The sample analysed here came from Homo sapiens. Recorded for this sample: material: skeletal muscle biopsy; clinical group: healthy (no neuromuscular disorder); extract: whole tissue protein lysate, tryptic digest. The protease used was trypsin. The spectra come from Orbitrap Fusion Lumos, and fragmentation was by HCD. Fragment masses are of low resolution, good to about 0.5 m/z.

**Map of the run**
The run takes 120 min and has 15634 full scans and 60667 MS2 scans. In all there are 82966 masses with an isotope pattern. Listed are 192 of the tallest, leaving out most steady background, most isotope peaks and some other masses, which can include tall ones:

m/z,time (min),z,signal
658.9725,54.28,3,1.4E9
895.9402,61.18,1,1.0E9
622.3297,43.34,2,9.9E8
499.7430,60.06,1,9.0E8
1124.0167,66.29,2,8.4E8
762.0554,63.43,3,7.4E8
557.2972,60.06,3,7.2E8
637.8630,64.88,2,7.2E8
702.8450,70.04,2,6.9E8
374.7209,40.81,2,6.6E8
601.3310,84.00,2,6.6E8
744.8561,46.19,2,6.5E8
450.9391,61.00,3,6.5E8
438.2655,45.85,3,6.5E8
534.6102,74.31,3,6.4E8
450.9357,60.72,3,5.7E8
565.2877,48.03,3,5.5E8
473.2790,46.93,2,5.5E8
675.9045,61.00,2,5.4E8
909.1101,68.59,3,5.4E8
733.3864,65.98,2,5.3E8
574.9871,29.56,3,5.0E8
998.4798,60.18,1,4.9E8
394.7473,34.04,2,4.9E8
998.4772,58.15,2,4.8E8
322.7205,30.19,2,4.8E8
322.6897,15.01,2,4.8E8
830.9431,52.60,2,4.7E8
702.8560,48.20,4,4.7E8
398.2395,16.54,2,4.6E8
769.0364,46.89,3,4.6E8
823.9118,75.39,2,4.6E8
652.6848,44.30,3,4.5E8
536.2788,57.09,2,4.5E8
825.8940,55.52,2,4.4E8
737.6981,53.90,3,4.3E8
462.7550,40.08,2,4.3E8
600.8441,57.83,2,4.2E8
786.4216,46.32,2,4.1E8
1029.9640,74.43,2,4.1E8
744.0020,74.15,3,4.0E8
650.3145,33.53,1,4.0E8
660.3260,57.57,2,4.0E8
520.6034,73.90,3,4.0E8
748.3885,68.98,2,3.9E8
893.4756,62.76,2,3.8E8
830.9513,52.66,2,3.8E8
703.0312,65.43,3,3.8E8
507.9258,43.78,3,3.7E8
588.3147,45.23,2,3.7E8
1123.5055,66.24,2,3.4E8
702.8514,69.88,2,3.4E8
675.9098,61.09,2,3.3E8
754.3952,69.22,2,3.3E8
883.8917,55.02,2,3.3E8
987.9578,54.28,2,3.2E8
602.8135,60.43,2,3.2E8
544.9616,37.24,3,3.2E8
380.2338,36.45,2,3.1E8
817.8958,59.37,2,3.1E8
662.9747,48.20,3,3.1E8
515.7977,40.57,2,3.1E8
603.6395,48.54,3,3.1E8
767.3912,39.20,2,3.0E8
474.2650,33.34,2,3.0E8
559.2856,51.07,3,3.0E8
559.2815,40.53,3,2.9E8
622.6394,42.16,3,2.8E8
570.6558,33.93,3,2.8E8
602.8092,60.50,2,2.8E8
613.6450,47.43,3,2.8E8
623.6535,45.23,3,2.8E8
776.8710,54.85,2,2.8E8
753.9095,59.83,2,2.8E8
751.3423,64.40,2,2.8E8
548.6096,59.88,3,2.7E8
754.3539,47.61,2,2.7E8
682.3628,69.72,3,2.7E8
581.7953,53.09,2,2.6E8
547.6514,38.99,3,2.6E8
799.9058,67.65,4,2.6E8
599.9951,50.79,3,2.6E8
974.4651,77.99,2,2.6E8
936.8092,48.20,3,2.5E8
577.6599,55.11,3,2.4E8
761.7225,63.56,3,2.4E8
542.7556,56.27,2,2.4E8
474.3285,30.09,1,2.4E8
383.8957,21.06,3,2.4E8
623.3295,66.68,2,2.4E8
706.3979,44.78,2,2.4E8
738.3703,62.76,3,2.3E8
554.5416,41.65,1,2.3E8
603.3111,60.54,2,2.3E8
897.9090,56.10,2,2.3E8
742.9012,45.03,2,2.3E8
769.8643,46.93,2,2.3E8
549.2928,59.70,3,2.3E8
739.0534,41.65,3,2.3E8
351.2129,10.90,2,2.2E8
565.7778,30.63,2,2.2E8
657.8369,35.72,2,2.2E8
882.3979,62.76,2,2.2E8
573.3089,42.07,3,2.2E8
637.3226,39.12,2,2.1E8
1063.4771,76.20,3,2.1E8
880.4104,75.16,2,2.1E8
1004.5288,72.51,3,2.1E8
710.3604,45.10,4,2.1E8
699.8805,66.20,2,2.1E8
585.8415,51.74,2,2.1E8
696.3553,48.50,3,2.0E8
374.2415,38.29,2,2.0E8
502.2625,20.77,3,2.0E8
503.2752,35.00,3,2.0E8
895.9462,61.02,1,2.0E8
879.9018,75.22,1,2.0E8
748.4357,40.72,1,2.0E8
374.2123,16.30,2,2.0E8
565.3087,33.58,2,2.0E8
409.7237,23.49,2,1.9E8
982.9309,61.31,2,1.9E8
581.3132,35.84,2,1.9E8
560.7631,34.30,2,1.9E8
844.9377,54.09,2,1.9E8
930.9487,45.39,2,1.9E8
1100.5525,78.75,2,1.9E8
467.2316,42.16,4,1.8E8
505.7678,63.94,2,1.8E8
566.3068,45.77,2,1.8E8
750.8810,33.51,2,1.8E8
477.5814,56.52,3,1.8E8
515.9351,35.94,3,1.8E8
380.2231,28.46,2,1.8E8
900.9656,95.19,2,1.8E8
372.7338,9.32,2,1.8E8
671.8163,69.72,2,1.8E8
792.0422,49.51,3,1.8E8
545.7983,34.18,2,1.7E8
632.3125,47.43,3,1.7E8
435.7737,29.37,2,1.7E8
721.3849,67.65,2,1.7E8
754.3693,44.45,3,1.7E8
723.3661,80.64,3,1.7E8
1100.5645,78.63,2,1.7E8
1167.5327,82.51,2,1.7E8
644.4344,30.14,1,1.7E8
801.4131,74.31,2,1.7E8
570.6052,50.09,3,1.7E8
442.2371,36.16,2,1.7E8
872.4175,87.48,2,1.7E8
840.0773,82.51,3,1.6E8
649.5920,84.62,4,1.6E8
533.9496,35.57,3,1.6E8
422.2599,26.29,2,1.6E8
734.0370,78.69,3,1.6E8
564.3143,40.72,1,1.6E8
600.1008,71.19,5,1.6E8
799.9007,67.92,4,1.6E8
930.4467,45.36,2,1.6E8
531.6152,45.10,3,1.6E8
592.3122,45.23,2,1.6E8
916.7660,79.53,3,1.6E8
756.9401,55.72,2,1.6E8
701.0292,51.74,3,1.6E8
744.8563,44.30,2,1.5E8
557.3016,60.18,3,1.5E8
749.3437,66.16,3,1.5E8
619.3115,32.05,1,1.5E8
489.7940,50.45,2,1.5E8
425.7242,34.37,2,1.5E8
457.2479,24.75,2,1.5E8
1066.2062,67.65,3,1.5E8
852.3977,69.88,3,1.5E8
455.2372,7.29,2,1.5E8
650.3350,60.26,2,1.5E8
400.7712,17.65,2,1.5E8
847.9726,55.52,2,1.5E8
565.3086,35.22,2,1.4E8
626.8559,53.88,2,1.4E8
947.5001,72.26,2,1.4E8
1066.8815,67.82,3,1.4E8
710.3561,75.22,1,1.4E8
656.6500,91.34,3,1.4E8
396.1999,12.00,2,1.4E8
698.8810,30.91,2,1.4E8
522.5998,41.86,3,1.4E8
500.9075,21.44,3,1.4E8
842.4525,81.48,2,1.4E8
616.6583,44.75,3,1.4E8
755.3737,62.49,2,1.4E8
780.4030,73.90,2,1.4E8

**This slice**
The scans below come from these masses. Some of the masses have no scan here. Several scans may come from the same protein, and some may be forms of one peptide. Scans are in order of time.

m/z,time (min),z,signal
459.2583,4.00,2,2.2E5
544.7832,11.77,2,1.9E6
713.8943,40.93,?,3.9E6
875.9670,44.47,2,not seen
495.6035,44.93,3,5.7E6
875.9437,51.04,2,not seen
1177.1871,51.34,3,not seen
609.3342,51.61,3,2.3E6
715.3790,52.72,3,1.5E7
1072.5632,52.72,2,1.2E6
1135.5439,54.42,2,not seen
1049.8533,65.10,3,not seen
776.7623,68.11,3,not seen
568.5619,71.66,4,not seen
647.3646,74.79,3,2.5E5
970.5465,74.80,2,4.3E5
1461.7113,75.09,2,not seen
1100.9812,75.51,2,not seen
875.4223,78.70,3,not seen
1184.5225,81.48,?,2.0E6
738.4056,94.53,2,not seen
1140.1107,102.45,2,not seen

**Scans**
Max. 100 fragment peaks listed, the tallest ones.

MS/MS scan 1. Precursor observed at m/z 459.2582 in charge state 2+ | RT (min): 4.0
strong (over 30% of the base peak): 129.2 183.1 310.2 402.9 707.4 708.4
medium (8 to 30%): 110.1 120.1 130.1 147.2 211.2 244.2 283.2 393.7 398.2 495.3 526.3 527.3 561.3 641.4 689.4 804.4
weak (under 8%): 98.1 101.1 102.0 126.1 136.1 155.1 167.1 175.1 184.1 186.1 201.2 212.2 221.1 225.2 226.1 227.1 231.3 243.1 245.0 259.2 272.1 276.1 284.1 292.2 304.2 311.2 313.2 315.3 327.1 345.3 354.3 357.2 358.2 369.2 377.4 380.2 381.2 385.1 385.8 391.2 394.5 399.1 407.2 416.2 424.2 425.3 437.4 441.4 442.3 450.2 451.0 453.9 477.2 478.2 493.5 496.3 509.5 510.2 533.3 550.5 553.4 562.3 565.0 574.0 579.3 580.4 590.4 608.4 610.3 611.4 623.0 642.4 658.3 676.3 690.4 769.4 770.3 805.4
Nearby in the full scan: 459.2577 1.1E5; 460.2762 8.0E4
Annotated peaks: y6 (707.4), y7^2 (402.9), y1-H2O (129.2), a2 (183.1), y2 (310.2), y6+i (708.4), b2 (211.2), y1 (147.2), y7-H2O^2 (393.7), y7 (804.4), y6-H2O (689.4), y3 (425.3), y7+i (805.4), b6 (608.4), y5 (610.3), y4 (553.4), b6-H2O (590.4), imm(Y) (136.1), y3-H2O (407.2), y5+i (611.4)
Call: LPPGKDYK
Confidence in the match: almost certain
Other possibilities: n/a

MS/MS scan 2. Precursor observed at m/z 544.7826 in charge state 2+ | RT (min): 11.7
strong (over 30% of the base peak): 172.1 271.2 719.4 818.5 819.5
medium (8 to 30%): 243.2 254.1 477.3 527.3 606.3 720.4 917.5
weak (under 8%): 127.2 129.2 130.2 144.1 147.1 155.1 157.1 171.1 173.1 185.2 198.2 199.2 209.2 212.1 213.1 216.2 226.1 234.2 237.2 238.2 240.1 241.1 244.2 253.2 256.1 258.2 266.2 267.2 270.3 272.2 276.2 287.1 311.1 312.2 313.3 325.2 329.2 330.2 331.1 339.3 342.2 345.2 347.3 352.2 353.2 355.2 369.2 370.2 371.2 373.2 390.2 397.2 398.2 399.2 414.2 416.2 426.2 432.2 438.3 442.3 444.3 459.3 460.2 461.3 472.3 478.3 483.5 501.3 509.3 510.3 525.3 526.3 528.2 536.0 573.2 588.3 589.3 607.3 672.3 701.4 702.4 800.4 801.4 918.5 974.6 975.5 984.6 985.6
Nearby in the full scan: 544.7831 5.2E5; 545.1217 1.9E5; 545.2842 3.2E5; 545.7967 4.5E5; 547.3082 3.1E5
Annotated peaks: y7 (818.5), b3 (271.2), y6 (719.4), b2 (172.1), y7+i (819.5), y5 (606.3), y4 (477.3), y6+i (720.4), b3-NH3 (254.1), y8 (917.5), a3 (243.2), a2 (144.1), b4 (370.2), y1-H2O (129.2), y3 (390.2), b3-H2O (253.2), y1 (147.1), y5+i (607.3), b4-NH3 (353.2), y5-H2O (588.3), y4+i (478.3), y4-NH3 (460.2), y7-H2O (800.4), y9 (974.6), y2 (276.2), y2-H2O (258.2), b4+i (371.2), y8+i (918.5), a4 (342.2), y3-NH3 (373.2), y9+i (975.5)
Call: NGVVLESNEK
Confidence in the match: almost certain
Other possibilities: n/a

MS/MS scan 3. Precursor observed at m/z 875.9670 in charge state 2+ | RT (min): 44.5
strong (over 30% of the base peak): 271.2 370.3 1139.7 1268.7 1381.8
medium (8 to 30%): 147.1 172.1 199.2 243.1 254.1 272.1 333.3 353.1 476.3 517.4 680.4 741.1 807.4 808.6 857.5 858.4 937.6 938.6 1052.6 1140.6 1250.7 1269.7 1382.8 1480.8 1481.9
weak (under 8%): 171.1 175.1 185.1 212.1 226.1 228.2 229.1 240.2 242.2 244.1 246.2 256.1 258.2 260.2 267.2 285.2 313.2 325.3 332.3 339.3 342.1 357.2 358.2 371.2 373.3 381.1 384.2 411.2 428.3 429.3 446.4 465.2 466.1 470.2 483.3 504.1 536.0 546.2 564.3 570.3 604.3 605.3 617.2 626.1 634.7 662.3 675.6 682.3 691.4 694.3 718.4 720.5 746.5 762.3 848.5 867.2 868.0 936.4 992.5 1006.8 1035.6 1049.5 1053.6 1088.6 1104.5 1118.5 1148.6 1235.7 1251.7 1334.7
Against scan 2, this peptide measures about 662.37 Da heavier. The peaks in common include that scan's b2, b3, b4 and y1. Shifted by that mass: that scan's y3 to 1052.6 (y9 here), y4 to 1139.7 (y10 here), y5 to 1268.7 (y11 here), y6 to 1381.8 (y12 here), y7 to 1480.8 (y13 here).
Annotated peaks: b3 (271.2), y12 (1381.8), y11 (1268.7), y10 (1139.7), b4 (370.3), b2 (172.1), y8 (937.6), y12+i (1382.8), y13 (1480.8), a3 (243.1), y9 (1052.6), y10+i (1140.6), y11+i (1269.7), y6 (680.4), y7 (808.6), y3 (333.3), y1 (147.1), y13+i (1481.9), y5 (517.4), y13^2 (741.1), y11-H2O (1250.7), y8+i (938.6), b3-NH3 (254.1), y2 (246.2), b5 (483.3), y12^2 (691.4), b4+i (371.2), y9-NH3 (1035.6), y4 (446.4), y2-H2O (228.2), y4-NH3 (429.3), y4-H2O (428.3)
Call: NGVVLESN(deam)EKYAISVK
Confidence in the match: highly likely
Other possibilities: n/a

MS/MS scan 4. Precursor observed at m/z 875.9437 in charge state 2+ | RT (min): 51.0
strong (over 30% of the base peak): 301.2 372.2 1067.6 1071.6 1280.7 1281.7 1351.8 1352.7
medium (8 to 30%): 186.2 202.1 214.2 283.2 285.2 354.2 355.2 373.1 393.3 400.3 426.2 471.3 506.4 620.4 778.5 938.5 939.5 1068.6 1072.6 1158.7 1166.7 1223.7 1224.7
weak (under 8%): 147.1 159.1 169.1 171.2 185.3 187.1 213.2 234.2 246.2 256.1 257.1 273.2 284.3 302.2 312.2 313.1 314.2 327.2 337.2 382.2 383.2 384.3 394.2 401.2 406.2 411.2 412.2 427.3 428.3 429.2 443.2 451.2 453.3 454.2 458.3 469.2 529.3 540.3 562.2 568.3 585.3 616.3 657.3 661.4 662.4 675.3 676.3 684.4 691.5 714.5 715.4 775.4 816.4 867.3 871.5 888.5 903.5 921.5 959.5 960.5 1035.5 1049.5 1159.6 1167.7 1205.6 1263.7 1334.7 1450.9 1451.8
Annotated peaks: y12 (1280.7), y13 (1351.8), b3 (301.2), a4 (372.2), y13+i (1352.7), y12+i (1281.7), y9 (1067.6), y11 (1223.7), b3-H2O (283.2), b4 (400.3), y9+i (1068.6), y8 (938.5), y3 (393.3), y11+i (1224.7), y7 (778.5), y10 (1166.7), y4 (506.4), b5 (471.3), y8+i (939.5), y5 (620.4), b2 (187.1), y2 (246.2), b5-NH3 (454.2), y1 (147.1), y6 (691.5), a2 (159.1), y14 (1450.9), b7-NH3 (568.3), a3 (273.2), y10+i (1167.7), y11-H2O (1205.6), b7 (585.3), b2-H2O (169.1), y12-NH3 (1263.7), b5-H2O (453.3), b4+i (401.2), b4-H2O (382.2), y9-H2O (1049.5), y13-NH3 (1334.7), a5 (443.2), y8-NH3 (921.5), b8 (684.4), y14+i (1451.8)
Call: VSNVAGGVEC(cam)SANLFVK
Confidence in the match: almost certain
Other possibilities: n/a

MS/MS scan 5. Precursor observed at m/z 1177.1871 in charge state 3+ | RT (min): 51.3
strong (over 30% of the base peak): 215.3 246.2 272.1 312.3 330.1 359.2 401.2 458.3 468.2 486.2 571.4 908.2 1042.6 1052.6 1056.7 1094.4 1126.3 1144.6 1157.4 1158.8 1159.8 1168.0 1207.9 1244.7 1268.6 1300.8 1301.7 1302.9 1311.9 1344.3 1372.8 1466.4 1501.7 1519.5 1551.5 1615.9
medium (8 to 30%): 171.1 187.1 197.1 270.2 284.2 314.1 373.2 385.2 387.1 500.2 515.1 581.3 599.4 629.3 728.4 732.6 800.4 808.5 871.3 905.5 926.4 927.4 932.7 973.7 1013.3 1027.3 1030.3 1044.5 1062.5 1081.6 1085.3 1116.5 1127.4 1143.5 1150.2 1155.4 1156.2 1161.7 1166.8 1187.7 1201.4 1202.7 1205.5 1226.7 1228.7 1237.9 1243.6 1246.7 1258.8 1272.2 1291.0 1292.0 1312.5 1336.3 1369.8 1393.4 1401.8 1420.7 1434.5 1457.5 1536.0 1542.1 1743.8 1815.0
Annotated peaks: y26^2 (1466.4), b3 (330.1), y3 (359.2), y28^2 (1551.5), y4 (458.3), y21^2 (1207.9), b5 (486.2), y13 (1372.8), y12 (1301.7), y24^2 (1344.3), y15 (1615.9), y9 (1042.6), y19^2 (1052.6), b5-H2O (468.2), b2 (215.3), y17^2 (908.2), y10 (1157.4), y5 (571.4), y23^2 (1300.8), y14 (1501.7), y2 (246.2), y11 or b23^2 (1244.7), y20^2 (1126.3), y17 (1815.0), y7^2 (373.2), y25^2 (1401.8), b21^2 (1143.5), y11-H2O (1226.7), a2 (187.1), y15^2 (808.5), b2-H2O (197.1), b7 (728.4), b11 (1116.5), y22^2 (1272.2), y16 (1743.8), b6-H2O (581.3), y8 (905.5), b6 (599.4)
Call: LTDVGIEDSGEYM(ox)C(cam)EAQNEAGSDHC(cam)SSIVIVK
Confidence in the match: almost certain
Other possibilities: n/a

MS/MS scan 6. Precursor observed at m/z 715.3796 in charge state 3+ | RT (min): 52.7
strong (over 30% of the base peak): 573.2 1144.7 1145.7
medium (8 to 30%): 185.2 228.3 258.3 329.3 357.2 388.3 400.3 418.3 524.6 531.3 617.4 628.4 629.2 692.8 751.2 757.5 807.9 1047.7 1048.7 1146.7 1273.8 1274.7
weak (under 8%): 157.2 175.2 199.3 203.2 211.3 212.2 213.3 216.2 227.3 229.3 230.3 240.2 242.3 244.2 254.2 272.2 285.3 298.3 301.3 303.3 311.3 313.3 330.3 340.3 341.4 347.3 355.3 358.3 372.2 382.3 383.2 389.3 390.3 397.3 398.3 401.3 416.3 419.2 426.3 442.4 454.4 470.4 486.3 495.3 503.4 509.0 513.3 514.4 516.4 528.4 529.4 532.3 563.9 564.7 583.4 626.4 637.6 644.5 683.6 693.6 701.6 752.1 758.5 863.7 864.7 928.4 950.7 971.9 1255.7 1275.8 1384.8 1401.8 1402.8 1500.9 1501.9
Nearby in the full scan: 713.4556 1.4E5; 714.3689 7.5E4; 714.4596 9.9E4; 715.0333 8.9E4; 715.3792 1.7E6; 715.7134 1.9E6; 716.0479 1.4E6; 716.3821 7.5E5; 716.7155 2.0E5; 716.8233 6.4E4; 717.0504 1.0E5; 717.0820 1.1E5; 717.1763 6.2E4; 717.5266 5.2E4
Annotated peaks: y11^2 (573.2), y11 (1144.7), y11+i (1145.7), y4 (388.3), y14^2 (751.2), b6 (531.3), y10 (1047.7), b5 (418.3), b4-H2O (329.3), y12 (1273.8), y15^2 (807.9), y10^2 (524.6), y12+i (1274.7), y10+i (1048.7), y12-H2O^2 (628.4), b5-H2O (400.3), y6 (617.4), a2 (175.2), y13^2 (701.6), b7 (644.5), b6-H2O (513.3), y8 (863.7), y2-H2O (216.2), b2 (203.2), b3-H2O (272.2), y9 (950.7), b6+i (532.3), y5 (516.4), y12^2 (637.6), y13 (1401.8), y4+i (389.3), y13-NH3 (1384.8), y13+i (1402.8), y12-H2O (1255.7), y14 (1500.9), b4 (347.3), y14+i (1501.9), b5-H2O+i (401.3), b7-H2O (626.4), b5+i (419.2)
Call: DSSGALIVQEPPSFVTKPGSK
Confidence in the match: almost certain
Other possibilities: n/a

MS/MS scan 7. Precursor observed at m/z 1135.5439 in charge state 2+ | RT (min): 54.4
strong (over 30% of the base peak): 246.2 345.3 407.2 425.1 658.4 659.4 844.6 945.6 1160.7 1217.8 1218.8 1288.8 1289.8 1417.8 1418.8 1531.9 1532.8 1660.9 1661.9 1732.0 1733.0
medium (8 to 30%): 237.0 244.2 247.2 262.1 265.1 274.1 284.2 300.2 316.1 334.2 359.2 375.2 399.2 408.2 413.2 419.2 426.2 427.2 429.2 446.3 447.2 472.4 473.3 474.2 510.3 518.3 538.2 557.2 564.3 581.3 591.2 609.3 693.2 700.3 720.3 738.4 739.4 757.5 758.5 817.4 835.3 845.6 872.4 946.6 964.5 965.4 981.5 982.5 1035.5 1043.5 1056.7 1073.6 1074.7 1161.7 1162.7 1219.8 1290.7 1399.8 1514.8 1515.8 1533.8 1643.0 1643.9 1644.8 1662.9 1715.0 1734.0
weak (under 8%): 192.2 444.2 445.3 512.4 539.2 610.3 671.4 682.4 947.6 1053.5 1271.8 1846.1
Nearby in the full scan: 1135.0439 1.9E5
Annotated peaks: y12 (1217.8), y13 (1288.8), y12+i (1218.8), y6 (658.4), b3-H2O (407.2), y2 (246.2), y13+i (1289.8), b3 (425.1), y15 (1532.8), y16 (1661.9), y8 (844.6), y9 (945.6), y11 (1160.7), y6+i (659.4), y14 (1417.8), y3 (359.2), y4 (472.4), y9+i (946.6), y10 (1073.6), y11+i (1161.7), y8+i (845.6), y15+i (1533.8), y7 (757.5), a5 (581.3), b3+i (426.2), b5 (609.3), b3-H2O+i (408.2), b6 (738.4), y14-H2O (1399.8), b4 (538.2), y10-NH3 (1056.7), b2 (265.1), y10+i (1074.7), y15-H2O (1514.8), y4+i (473.3), b9-H2O (1035.5), y16+i (1662.9), b5-H2O (591.2), b8 (982.5), b6-H2O (720.3), a4 (510.3), b8-H2O (964.5), b7-H2O (835.3), y18 (1846.1), b5+i (610.3), b4+i (539.2), b9 (1053.5), y13-NH3 (1271.8)
Call: YTC(cam)LAEN(deam)EAGSQTSVGELIVK
Confidence in the match: more likely than not
Other possibilities: YTC(cam)LAENEAGSQ(deam)TSVGELIVK, less likely
Positional isomers that this scan does not fully resolve.

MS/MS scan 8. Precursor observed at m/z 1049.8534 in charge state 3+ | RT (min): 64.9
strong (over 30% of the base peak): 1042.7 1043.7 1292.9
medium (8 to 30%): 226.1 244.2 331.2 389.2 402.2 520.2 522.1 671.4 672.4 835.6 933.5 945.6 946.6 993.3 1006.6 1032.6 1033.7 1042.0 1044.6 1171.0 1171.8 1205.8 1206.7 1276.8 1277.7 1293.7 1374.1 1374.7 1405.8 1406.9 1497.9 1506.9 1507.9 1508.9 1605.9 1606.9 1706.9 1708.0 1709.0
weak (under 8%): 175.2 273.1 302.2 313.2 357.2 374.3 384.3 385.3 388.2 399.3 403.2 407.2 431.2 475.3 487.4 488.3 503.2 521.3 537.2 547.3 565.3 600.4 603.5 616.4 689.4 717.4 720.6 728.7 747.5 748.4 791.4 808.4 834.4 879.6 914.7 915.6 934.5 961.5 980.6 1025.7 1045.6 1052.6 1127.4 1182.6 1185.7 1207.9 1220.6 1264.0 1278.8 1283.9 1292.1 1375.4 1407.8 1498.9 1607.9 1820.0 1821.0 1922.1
Annotated peaks: y9 (1042.7), y9+i (1043.7), y13+i (1507.9), y9^2 (522.1), y13 (1506.9), y10 (1205.8), b4 (402.2), y10+i (1206.7), y21^2 (1171.0), y2 (244.2), y11 (1276.8), y11+i (1277.7), y8 (945.6), y14+i (1606.9), y12+i (1406.9), y15 (1706.9), y14 (1605.9), y12 (1405.8), y25^2 (1374.1), y2-H2O (226.1), y8+i (946.6), b26^2 (1374.7), b4-NH3 (385.3), b3 (273.1), y5 (600.4), y4 (487.4), b4+i (403.2), y10^2 (603.5), y6 (747.5), b8 (808.4), y20^2 (1127.4), y9-NH3 (1025.7), y16+i (1821.0), b5 (565.3), b5-H2O (547.3), b4-H2O (384.3), b8-NH3 (791.4), y16 (1820.0)
Call: ASNEYGSVSC(cam)TATLTVTEAYPPTFLSRPK
Confidence in the match: almost certain
Other possibilities: n/a

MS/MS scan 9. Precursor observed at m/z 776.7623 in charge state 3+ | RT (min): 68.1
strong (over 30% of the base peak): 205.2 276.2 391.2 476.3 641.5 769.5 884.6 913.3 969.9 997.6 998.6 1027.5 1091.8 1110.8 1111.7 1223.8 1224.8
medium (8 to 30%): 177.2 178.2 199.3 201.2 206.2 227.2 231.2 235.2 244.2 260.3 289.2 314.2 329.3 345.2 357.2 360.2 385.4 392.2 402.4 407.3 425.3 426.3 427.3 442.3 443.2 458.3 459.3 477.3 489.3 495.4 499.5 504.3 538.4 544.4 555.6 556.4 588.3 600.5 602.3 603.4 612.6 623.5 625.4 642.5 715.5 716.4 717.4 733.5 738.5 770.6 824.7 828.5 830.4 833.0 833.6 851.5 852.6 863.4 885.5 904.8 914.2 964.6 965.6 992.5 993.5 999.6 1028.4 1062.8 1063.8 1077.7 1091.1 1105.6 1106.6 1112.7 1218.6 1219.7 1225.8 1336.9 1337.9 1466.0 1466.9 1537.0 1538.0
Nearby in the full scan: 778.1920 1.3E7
Annotated peaks: y9 (1110.8), b2 (205.2), y15^2 (913.3), y8 (997.6), y5 (641.5), b4 (391.2), y6 (769.5), y9+i (1111.7), y10 (1223.8), y7 (884.6), y8+i (998.6), y10+i (1224.8), a5 (476.3), y16^2 (969.9), b19^2 (1091.8), b3 (276.2), y17^2 (1027.5), y5+i (642.5), y11 (1336.9), y6+i (770.6), y7+i (885.5), b10 (1105.6), b9 (992.5), y11+i (1337.9), a2 (177.2), y13 (1537.0), y12 (1466.0), y12+i (1466.9), y3 (407.3), y18^2 (1062.8), y13+i (1538.0), b4+i (392.2), b5 (504.3), b10+i (1106.6), y19^2 (1091.1), y14^2 (833.0), y2 (260.3), b9+i (993.5), y4 or b10-H2O^2 (544.4), y8^2 (499.5), b11 (1218.6), b8 (863.4), y10^2 (612.6), y12^2 (733.5), y6^2 (385.4), b11+i (1219.7)
Call: FGADIC(cam)QAELIIIDKPHFIK
Confidence in the match: highly likely
Other possibilities: n/a

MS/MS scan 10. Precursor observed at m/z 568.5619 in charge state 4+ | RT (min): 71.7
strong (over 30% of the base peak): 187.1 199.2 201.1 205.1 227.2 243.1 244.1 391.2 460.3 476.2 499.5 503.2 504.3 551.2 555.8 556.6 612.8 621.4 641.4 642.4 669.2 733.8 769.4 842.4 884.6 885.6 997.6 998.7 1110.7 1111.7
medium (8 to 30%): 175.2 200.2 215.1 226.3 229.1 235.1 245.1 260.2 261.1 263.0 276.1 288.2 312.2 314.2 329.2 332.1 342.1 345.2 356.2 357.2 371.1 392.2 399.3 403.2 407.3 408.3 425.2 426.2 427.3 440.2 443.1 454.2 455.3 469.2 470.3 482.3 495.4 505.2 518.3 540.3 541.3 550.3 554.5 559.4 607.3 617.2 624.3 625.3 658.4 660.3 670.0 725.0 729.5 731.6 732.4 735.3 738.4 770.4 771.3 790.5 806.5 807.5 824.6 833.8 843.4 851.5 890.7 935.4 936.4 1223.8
Relative to scan 9, the neutral mass is about 57.05 Da lighter. Recurring here: that scan's y3, y5, y8, y8^2, y9, y10, y10^2 and y12^2. Shifted by that mass: that scan's b9 to 935.4.
Annotated peaks: y7 or y15^2 (884.6), y6 or y13^2 (769.4), y14^3 or y9^2 (555.8), y8 (997.6), b5 (504.3), y10^2 (612.8), y5 (641.4), y8^2 (499.5), b4 (391.2), y9 (1110.7), y11^2 (669.2), y12^2 (733.8), b2 (205.1), b2-H2O (187.1), b6 (607.3), y2 (260.2), b7 (735.3), b5+i (505.2), b9 (935.4), y3 (407.3), b3 (276.1), b4+i (392.2), y10 (1223.8), b9+i (936.4)
Call: FGADICQAELIIIDKPHFIK
Confidence in the match: almost certain
Other possibilities: n/a

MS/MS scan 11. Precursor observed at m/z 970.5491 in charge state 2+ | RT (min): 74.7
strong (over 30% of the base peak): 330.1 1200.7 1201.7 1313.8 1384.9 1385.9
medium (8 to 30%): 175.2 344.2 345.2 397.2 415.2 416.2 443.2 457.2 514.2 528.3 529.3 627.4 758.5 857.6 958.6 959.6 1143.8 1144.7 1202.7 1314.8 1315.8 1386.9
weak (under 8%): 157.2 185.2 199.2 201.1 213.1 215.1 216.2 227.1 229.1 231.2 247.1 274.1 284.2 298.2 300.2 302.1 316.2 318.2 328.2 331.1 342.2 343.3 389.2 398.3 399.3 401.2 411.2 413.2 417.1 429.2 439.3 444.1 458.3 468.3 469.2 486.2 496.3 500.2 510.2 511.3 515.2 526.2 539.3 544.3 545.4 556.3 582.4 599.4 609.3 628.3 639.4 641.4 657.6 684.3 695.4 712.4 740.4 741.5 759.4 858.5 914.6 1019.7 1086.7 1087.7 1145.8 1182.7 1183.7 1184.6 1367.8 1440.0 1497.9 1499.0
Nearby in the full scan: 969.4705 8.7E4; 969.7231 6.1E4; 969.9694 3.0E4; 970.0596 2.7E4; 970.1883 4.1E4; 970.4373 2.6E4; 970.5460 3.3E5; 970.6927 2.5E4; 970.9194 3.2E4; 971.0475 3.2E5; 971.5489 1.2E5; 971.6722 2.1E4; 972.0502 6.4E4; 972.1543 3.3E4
Annotated peaks: y12 (1200.7), y12+i (1201.7), y14 (1384.9), y14+i (1385.9), y13 (1313.8), b3 (330.1), y13+i (1314.8), y11 (1143.8), b4 (443.2), a5 (528.3), a4 (415.2), y9 (958.6), y11+i (1144.7), y7 (758.5), b6 (627.4), y1 (175.2), y8 (857.6), y9+i (959.6), y5 (544.3), y10 (1086.7), b5 (556.3), y12-NH3 (1183.7), b4+i (444.1), y15 (1497.9), y7+i (759.4), b6-H2O (609.3), y10+i (1087.7), b2 (215.1), y8+i (858.5), a3 (302.1), b6+i (628.3), y1-H2O (157.2), a6 (599.4), a7 (712.4), y12-NH3+i (1184.6), y6-H2O (639.4), y14-NH3 (1367.8), y3-NH3 (328.2), y2 (274.1), y5+i (545.4)
Call: VDDLIALGGQTVTLQAAVR
Confidence in the match: almost certain
Other possibilities: n/a

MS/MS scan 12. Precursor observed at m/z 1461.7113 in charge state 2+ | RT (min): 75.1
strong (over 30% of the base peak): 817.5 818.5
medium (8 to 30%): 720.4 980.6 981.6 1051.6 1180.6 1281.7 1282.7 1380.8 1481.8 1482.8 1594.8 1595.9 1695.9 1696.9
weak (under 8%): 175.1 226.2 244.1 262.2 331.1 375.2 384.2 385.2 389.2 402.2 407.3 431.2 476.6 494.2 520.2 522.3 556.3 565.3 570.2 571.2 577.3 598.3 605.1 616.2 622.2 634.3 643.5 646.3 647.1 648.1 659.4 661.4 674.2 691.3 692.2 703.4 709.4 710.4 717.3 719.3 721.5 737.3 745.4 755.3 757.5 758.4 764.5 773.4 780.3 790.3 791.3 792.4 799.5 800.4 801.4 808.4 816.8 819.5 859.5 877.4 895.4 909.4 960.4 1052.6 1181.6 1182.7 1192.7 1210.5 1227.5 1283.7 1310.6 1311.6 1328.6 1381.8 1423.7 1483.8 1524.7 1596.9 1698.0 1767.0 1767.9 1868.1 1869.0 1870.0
Against scan 8, this peptide measures about 225.13 Da lighter. Recurring here: scan 8's b4, b5 and b8. Shifted by that mass: scan 8's y4 to 262.2 (y2 here), y5 to 375.2 (y3 here), y6 to 522.3 (y4 here), y8 to 720.4 (y6 here), y9 to 817.5 (y7 here).
Annotated peaks: y7 (817.5), y7+i (818.5), y11 (1281.7), y8 (980.6), y13 (1481.8), y13+i (1482.8), y11+i (1282.7), y9 (1051.6), y12 (1380.8), y15+i (1696.9), y15 (1695.9), y14+i (1595.9), y8+i (981.6), y10 (1180.6), y14 (1594.8), y6 (720.4), y12+i (1381.8), y16+i (1767.9), y16 (1767.0), y10+i (1181.6), y7-NH3 (800.4), y9+i (1052.6), y17 (1868.1), y17+i (1869.0), b4 (402.2), y3 (375.2), y2 (262.2), b8-H2O (790.3), y4 (522.3), b7 (709.4), b6 (622.2), y6+i (721.5), y7-H2O (799.5), b5 (565.3), y7-NH3+i (801.4), b7-NH3 (692.2), b8 (808.4), b14-H2O (1423.7), b9 (895.4), b13-H2O (1310.6), y1 (175.1), b13 (1328.6), b7+i (710.4)
Call: ASNEYGSVSC(cam)TATLTVTEAYPPTFLSR
Confidence in the match: highly likely
Other possibilities: n/a

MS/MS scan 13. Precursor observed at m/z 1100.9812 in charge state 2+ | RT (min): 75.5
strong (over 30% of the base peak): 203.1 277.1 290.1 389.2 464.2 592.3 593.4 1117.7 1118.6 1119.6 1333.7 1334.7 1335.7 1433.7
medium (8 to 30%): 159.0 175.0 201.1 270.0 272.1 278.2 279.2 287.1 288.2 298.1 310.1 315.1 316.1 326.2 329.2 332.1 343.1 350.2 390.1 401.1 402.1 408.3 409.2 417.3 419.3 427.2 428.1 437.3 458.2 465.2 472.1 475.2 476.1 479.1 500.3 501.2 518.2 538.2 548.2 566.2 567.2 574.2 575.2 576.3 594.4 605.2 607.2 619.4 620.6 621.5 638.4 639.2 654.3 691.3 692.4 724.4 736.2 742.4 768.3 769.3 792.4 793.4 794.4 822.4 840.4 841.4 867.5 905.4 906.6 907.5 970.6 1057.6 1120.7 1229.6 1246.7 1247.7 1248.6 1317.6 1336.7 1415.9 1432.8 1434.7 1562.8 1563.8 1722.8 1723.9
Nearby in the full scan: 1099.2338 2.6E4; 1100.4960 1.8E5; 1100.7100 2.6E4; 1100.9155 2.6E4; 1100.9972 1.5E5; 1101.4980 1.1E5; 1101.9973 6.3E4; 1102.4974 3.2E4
Annotated peaks: y9 (1118.6), y11 (1334.7), y9+i (1119.6), y11+i (1335.7), b2 (203.1), y12 (1433.7), y3 (464.2), y4 (593.4), y2 (278.2), y6 (793.4), y4-H2O (575.2), y12+i (1434.7), b3 (350.2), y13+i (1563.8), y14 (1722.8), y14+i (1723.9), y7 (906.6), b4 (479.1), y13 (1562.8), b5 (639.2), y3+i (465.2), y5 (692.4), b7 (867.5), b6 (768.3), y6+i (794.4), b3-H2O (332.1), y10-H2O (1229.6), y4+i (594.4), y11-NH3 (1317.6), imm(W) (159.0)
Call: AMFEC(cam)EVSEPDITVQ(deam)WMK
Confidence in the match: more likely than not
Other possibilities: n/a

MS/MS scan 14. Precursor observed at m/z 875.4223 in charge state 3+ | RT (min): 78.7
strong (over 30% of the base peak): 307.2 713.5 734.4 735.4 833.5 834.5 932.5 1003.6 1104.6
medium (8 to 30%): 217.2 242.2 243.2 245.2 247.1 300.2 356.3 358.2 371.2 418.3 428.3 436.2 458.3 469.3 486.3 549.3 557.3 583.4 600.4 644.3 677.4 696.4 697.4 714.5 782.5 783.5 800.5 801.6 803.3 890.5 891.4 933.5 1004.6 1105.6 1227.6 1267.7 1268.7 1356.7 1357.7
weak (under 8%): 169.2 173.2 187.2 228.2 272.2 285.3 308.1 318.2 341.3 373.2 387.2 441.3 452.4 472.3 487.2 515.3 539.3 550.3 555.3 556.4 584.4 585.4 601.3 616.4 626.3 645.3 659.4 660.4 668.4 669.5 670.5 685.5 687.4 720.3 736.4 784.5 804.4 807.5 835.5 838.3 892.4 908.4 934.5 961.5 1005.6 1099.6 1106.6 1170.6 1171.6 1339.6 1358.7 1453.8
Annotated peaks: y6 (734.4), y7 (833.5), y8 (932.5), y9 (1003.6), y2 (307.2), b6 (713.5), y10 (1104.6), y6+i (735.4), y7+i (834.5), y4 (549.3), y8+i (933.5), b13 (1356.7), y3 (436.2), b7 (800.5), b2 (245.2), b5 (600.4), y9+i (1004.6), b13+i (1357.7), y10+i (1105.6), y3-H2O (418.3), b6-NH3 (696.4), b5-NH3 (583.4), b6+i (714.5), y11 (1267.7), b7-NH3 (783.5), a2 (217.2), b3 (358.2), b4 (486.3), y5 (677.4), y11+i (1268.7), b7+i (801.6), b7-H2O (782.5), b6-NH3+i (697.4), b4-NH3 (469.3), b12 (1227.6), a6 (685.5), y5-NH3 (660.4), y4+i (550.3), b11 (1170.6), y13 (1453.8), b10 (1099.6), b5+i (601.3), b7-NH3+i (784.5), y5-H2O (659.4), b11+i (1171.6), b5-NH3+i (584.4), b13-NH3 (1339.6)
Call: LMLQNISPSDAGEYTAVVGQLEC(cam)K at M+1
Confidence in the match: about even
Other possibilities: LMLQN(deam)ISPSDAGEYTAVVGQLEC(cam)K, less likely; LMLQ(deam)NISPSDAGEYTAVVGQLEC(cam)K, less likely

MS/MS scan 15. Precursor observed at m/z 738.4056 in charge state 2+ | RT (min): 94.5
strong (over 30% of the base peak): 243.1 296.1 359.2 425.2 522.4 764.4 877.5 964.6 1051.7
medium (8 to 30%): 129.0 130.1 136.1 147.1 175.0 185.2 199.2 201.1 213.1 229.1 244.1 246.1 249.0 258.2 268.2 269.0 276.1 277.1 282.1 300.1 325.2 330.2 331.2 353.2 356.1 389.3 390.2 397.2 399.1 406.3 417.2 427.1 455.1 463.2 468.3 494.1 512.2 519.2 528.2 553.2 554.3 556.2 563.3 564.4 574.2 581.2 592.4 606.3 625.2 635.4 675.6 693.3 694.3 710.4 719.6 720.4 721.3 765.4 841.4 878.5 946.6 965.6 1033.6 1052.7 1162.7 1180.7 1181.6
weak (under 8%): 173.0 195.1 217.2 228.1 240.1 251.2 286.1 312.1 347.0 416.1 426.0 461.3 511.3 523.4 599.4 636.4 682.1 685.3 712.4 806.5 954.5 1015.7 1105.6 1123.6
Annotated peaks: y9 (1051.7), y8 (964.6), y6 (764.4), y4 (522.4), b4 (425.2), y7 (877.5), y3 (359.2), b3 (296.1), y10 (1180.7), y1 (147.1), y9+i (1052.7), y5 (635.4), a3 (268.2), y8+i (965.6), y2 (246.1), b5 (512.2), y1-H2O (129.0), b5-H2O (494.1), b6-H2O (581.2), b7-H2O (694.3), y7+i (878.5), y6+i (765.4), imm(Y) (136.1), y10+i (1181.6), b8 (841.4), y8-H2O (946.6), y2-NH3 (229.1), y9-H2O (1033.6), a4 (397.2), b4+i (426.0), b9 (954.5), b6 (599.4), y4+i (523.4), y2-H2O (228.1), y5+i (636.4), b7 (712.4)
Call: E(-h2o)ALESSLELYLVK
Confidence in the match: more likely than not
Other possibilities: EALE(-h2o)SSLELYLVK, less likely
Positional isomers that this scan does not fully resolve.

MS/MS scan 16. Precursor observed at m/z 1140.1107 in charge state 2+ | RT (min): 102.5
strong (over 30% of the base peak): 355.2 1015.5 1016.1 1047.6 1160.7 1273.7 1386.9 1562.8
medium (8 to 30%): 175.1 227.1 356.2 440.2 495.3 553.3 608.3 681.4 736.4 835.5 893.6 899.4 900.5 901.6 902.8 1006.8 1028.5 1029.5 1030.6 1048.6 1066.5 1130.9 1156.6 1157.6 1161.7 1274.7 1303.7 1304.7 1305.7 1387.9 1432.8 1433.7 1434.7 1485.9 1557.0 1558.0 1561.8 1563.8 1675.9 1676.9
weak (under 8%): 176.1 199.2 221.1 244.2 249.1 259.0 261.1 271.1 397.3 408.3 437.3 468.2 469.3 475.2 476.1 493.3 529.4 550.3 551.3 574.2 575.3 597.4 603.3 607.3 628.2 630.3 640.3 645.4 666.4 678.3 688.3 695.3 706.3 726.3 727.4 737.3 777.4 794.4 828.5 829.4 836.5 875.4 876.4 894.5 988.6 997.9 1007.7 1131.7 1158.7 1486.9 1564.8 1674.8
Annotated peaks: y10 (1047.6), y11 (1160.7), y13 (1386.9), y12 (1273.7), y15 (1557.0), y10+i (1048.6), y10-H2O (1029.5), y5 (495.3), y13+i (1387.9), y14 (1485.9), y11+i (1161.7), y8 (835.5), y15+i (1558.0), b9 (893.6), y12+i (1274.7), y6 (608.3), y7 (736.4), b6-NH3 (607.3), b8 (794.4), b9-H2O (875.4), y3-NH3 (244.2), b5-NH3 (550.3), b9+i (894.5), y14+i (1486.9), y8+i (836.5), a7 (695.3), y4 (408.3), b7-NH3 (706.3), y7+i (737.3), b10-H2O (988.6), b8-NH3 (777.4), y3 (261.1)
Call: MSFSNGVAVLIIPDVQISFGGK
Confidence in the match: almost certain
Other possibilities: n/a

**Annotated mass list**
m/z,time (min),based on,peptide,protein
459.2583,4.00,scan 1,LPPGKDYK,TTN
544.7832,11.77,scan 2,NGVVLESNEK,TTN
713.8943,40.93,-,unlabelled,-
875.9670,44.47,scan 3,NGVVLESN(deam)EKYAISVK,TTN
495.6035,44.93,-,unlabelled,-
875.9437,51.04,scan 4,VSNVAGGVEC(cam)SANLFVK,TTN
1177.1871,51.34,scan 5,LTDVGIEDSGEYM(ox)C(cam)EAQNEAGSDHC(cam)SSIVIVK,TTN
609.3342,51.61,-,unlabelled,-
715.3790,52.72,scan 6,DSSGALIVQEPPSFVTKPGSK,TTN
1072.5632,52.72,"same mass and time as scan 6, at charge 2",DSSGALIVQEPPSFVTKPGSK,TTN
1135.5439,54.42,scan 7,YTC(cam)LAEN(deam)EAGSQTSVGELIVK (site uncertain),TTN
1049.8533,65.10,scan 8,ASNEYGSVSC(cam)TATLTVTEAYPPTFLSRPK,TTN
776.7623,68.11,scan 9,FGADIC(cam)QAELIIIDKPHFIK,TTN
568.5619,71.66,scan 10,FGADICQAELIIIDKPHFIK,TTN
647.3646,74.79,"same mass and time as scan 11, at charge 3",VDDLIALGGQTVTLQAAVR,TTN
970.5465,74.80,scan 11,VDDLIALGGQTVTLQAAVR,TTN
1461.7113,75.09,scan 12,ASNEYGSVSC(cam)TATLTVTEAYPPTFLSR,TTN
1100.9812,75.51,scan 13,AMFEC(cam)EVSEPDITVQ(deam)WMK (uncertain),"TTN, if the peptide is right"
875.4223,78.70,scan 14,LMLQNISPSDAGEYTAVVGQLEC(cam)K at M+1 (modification uncertain),TTN
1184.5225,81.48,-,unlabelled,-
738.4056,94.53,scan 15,E(-h2o)ALESSLELYLVK (site uncertain),TTN
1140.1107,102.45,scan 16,MSFSNGVAVLIIPDVQISFGGK,TTN

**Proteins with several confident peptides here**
- Scans 1, 2, 3, 4, 5, 6, 7, 8, 9, 10, 11, 12, 14, 15 and 16: 14 peptides of Titin (TTN, Q8WZ42). These scans cover residues 2743-2758, 2851-2874, 4457-4485, 4556-4575, 4611-4618, 4857-4875, 4899-4941, 5122-5142, 5184-5196, 5207-5223 and 5286-5317 of its 34350 residues. Scan 13 may belong here too.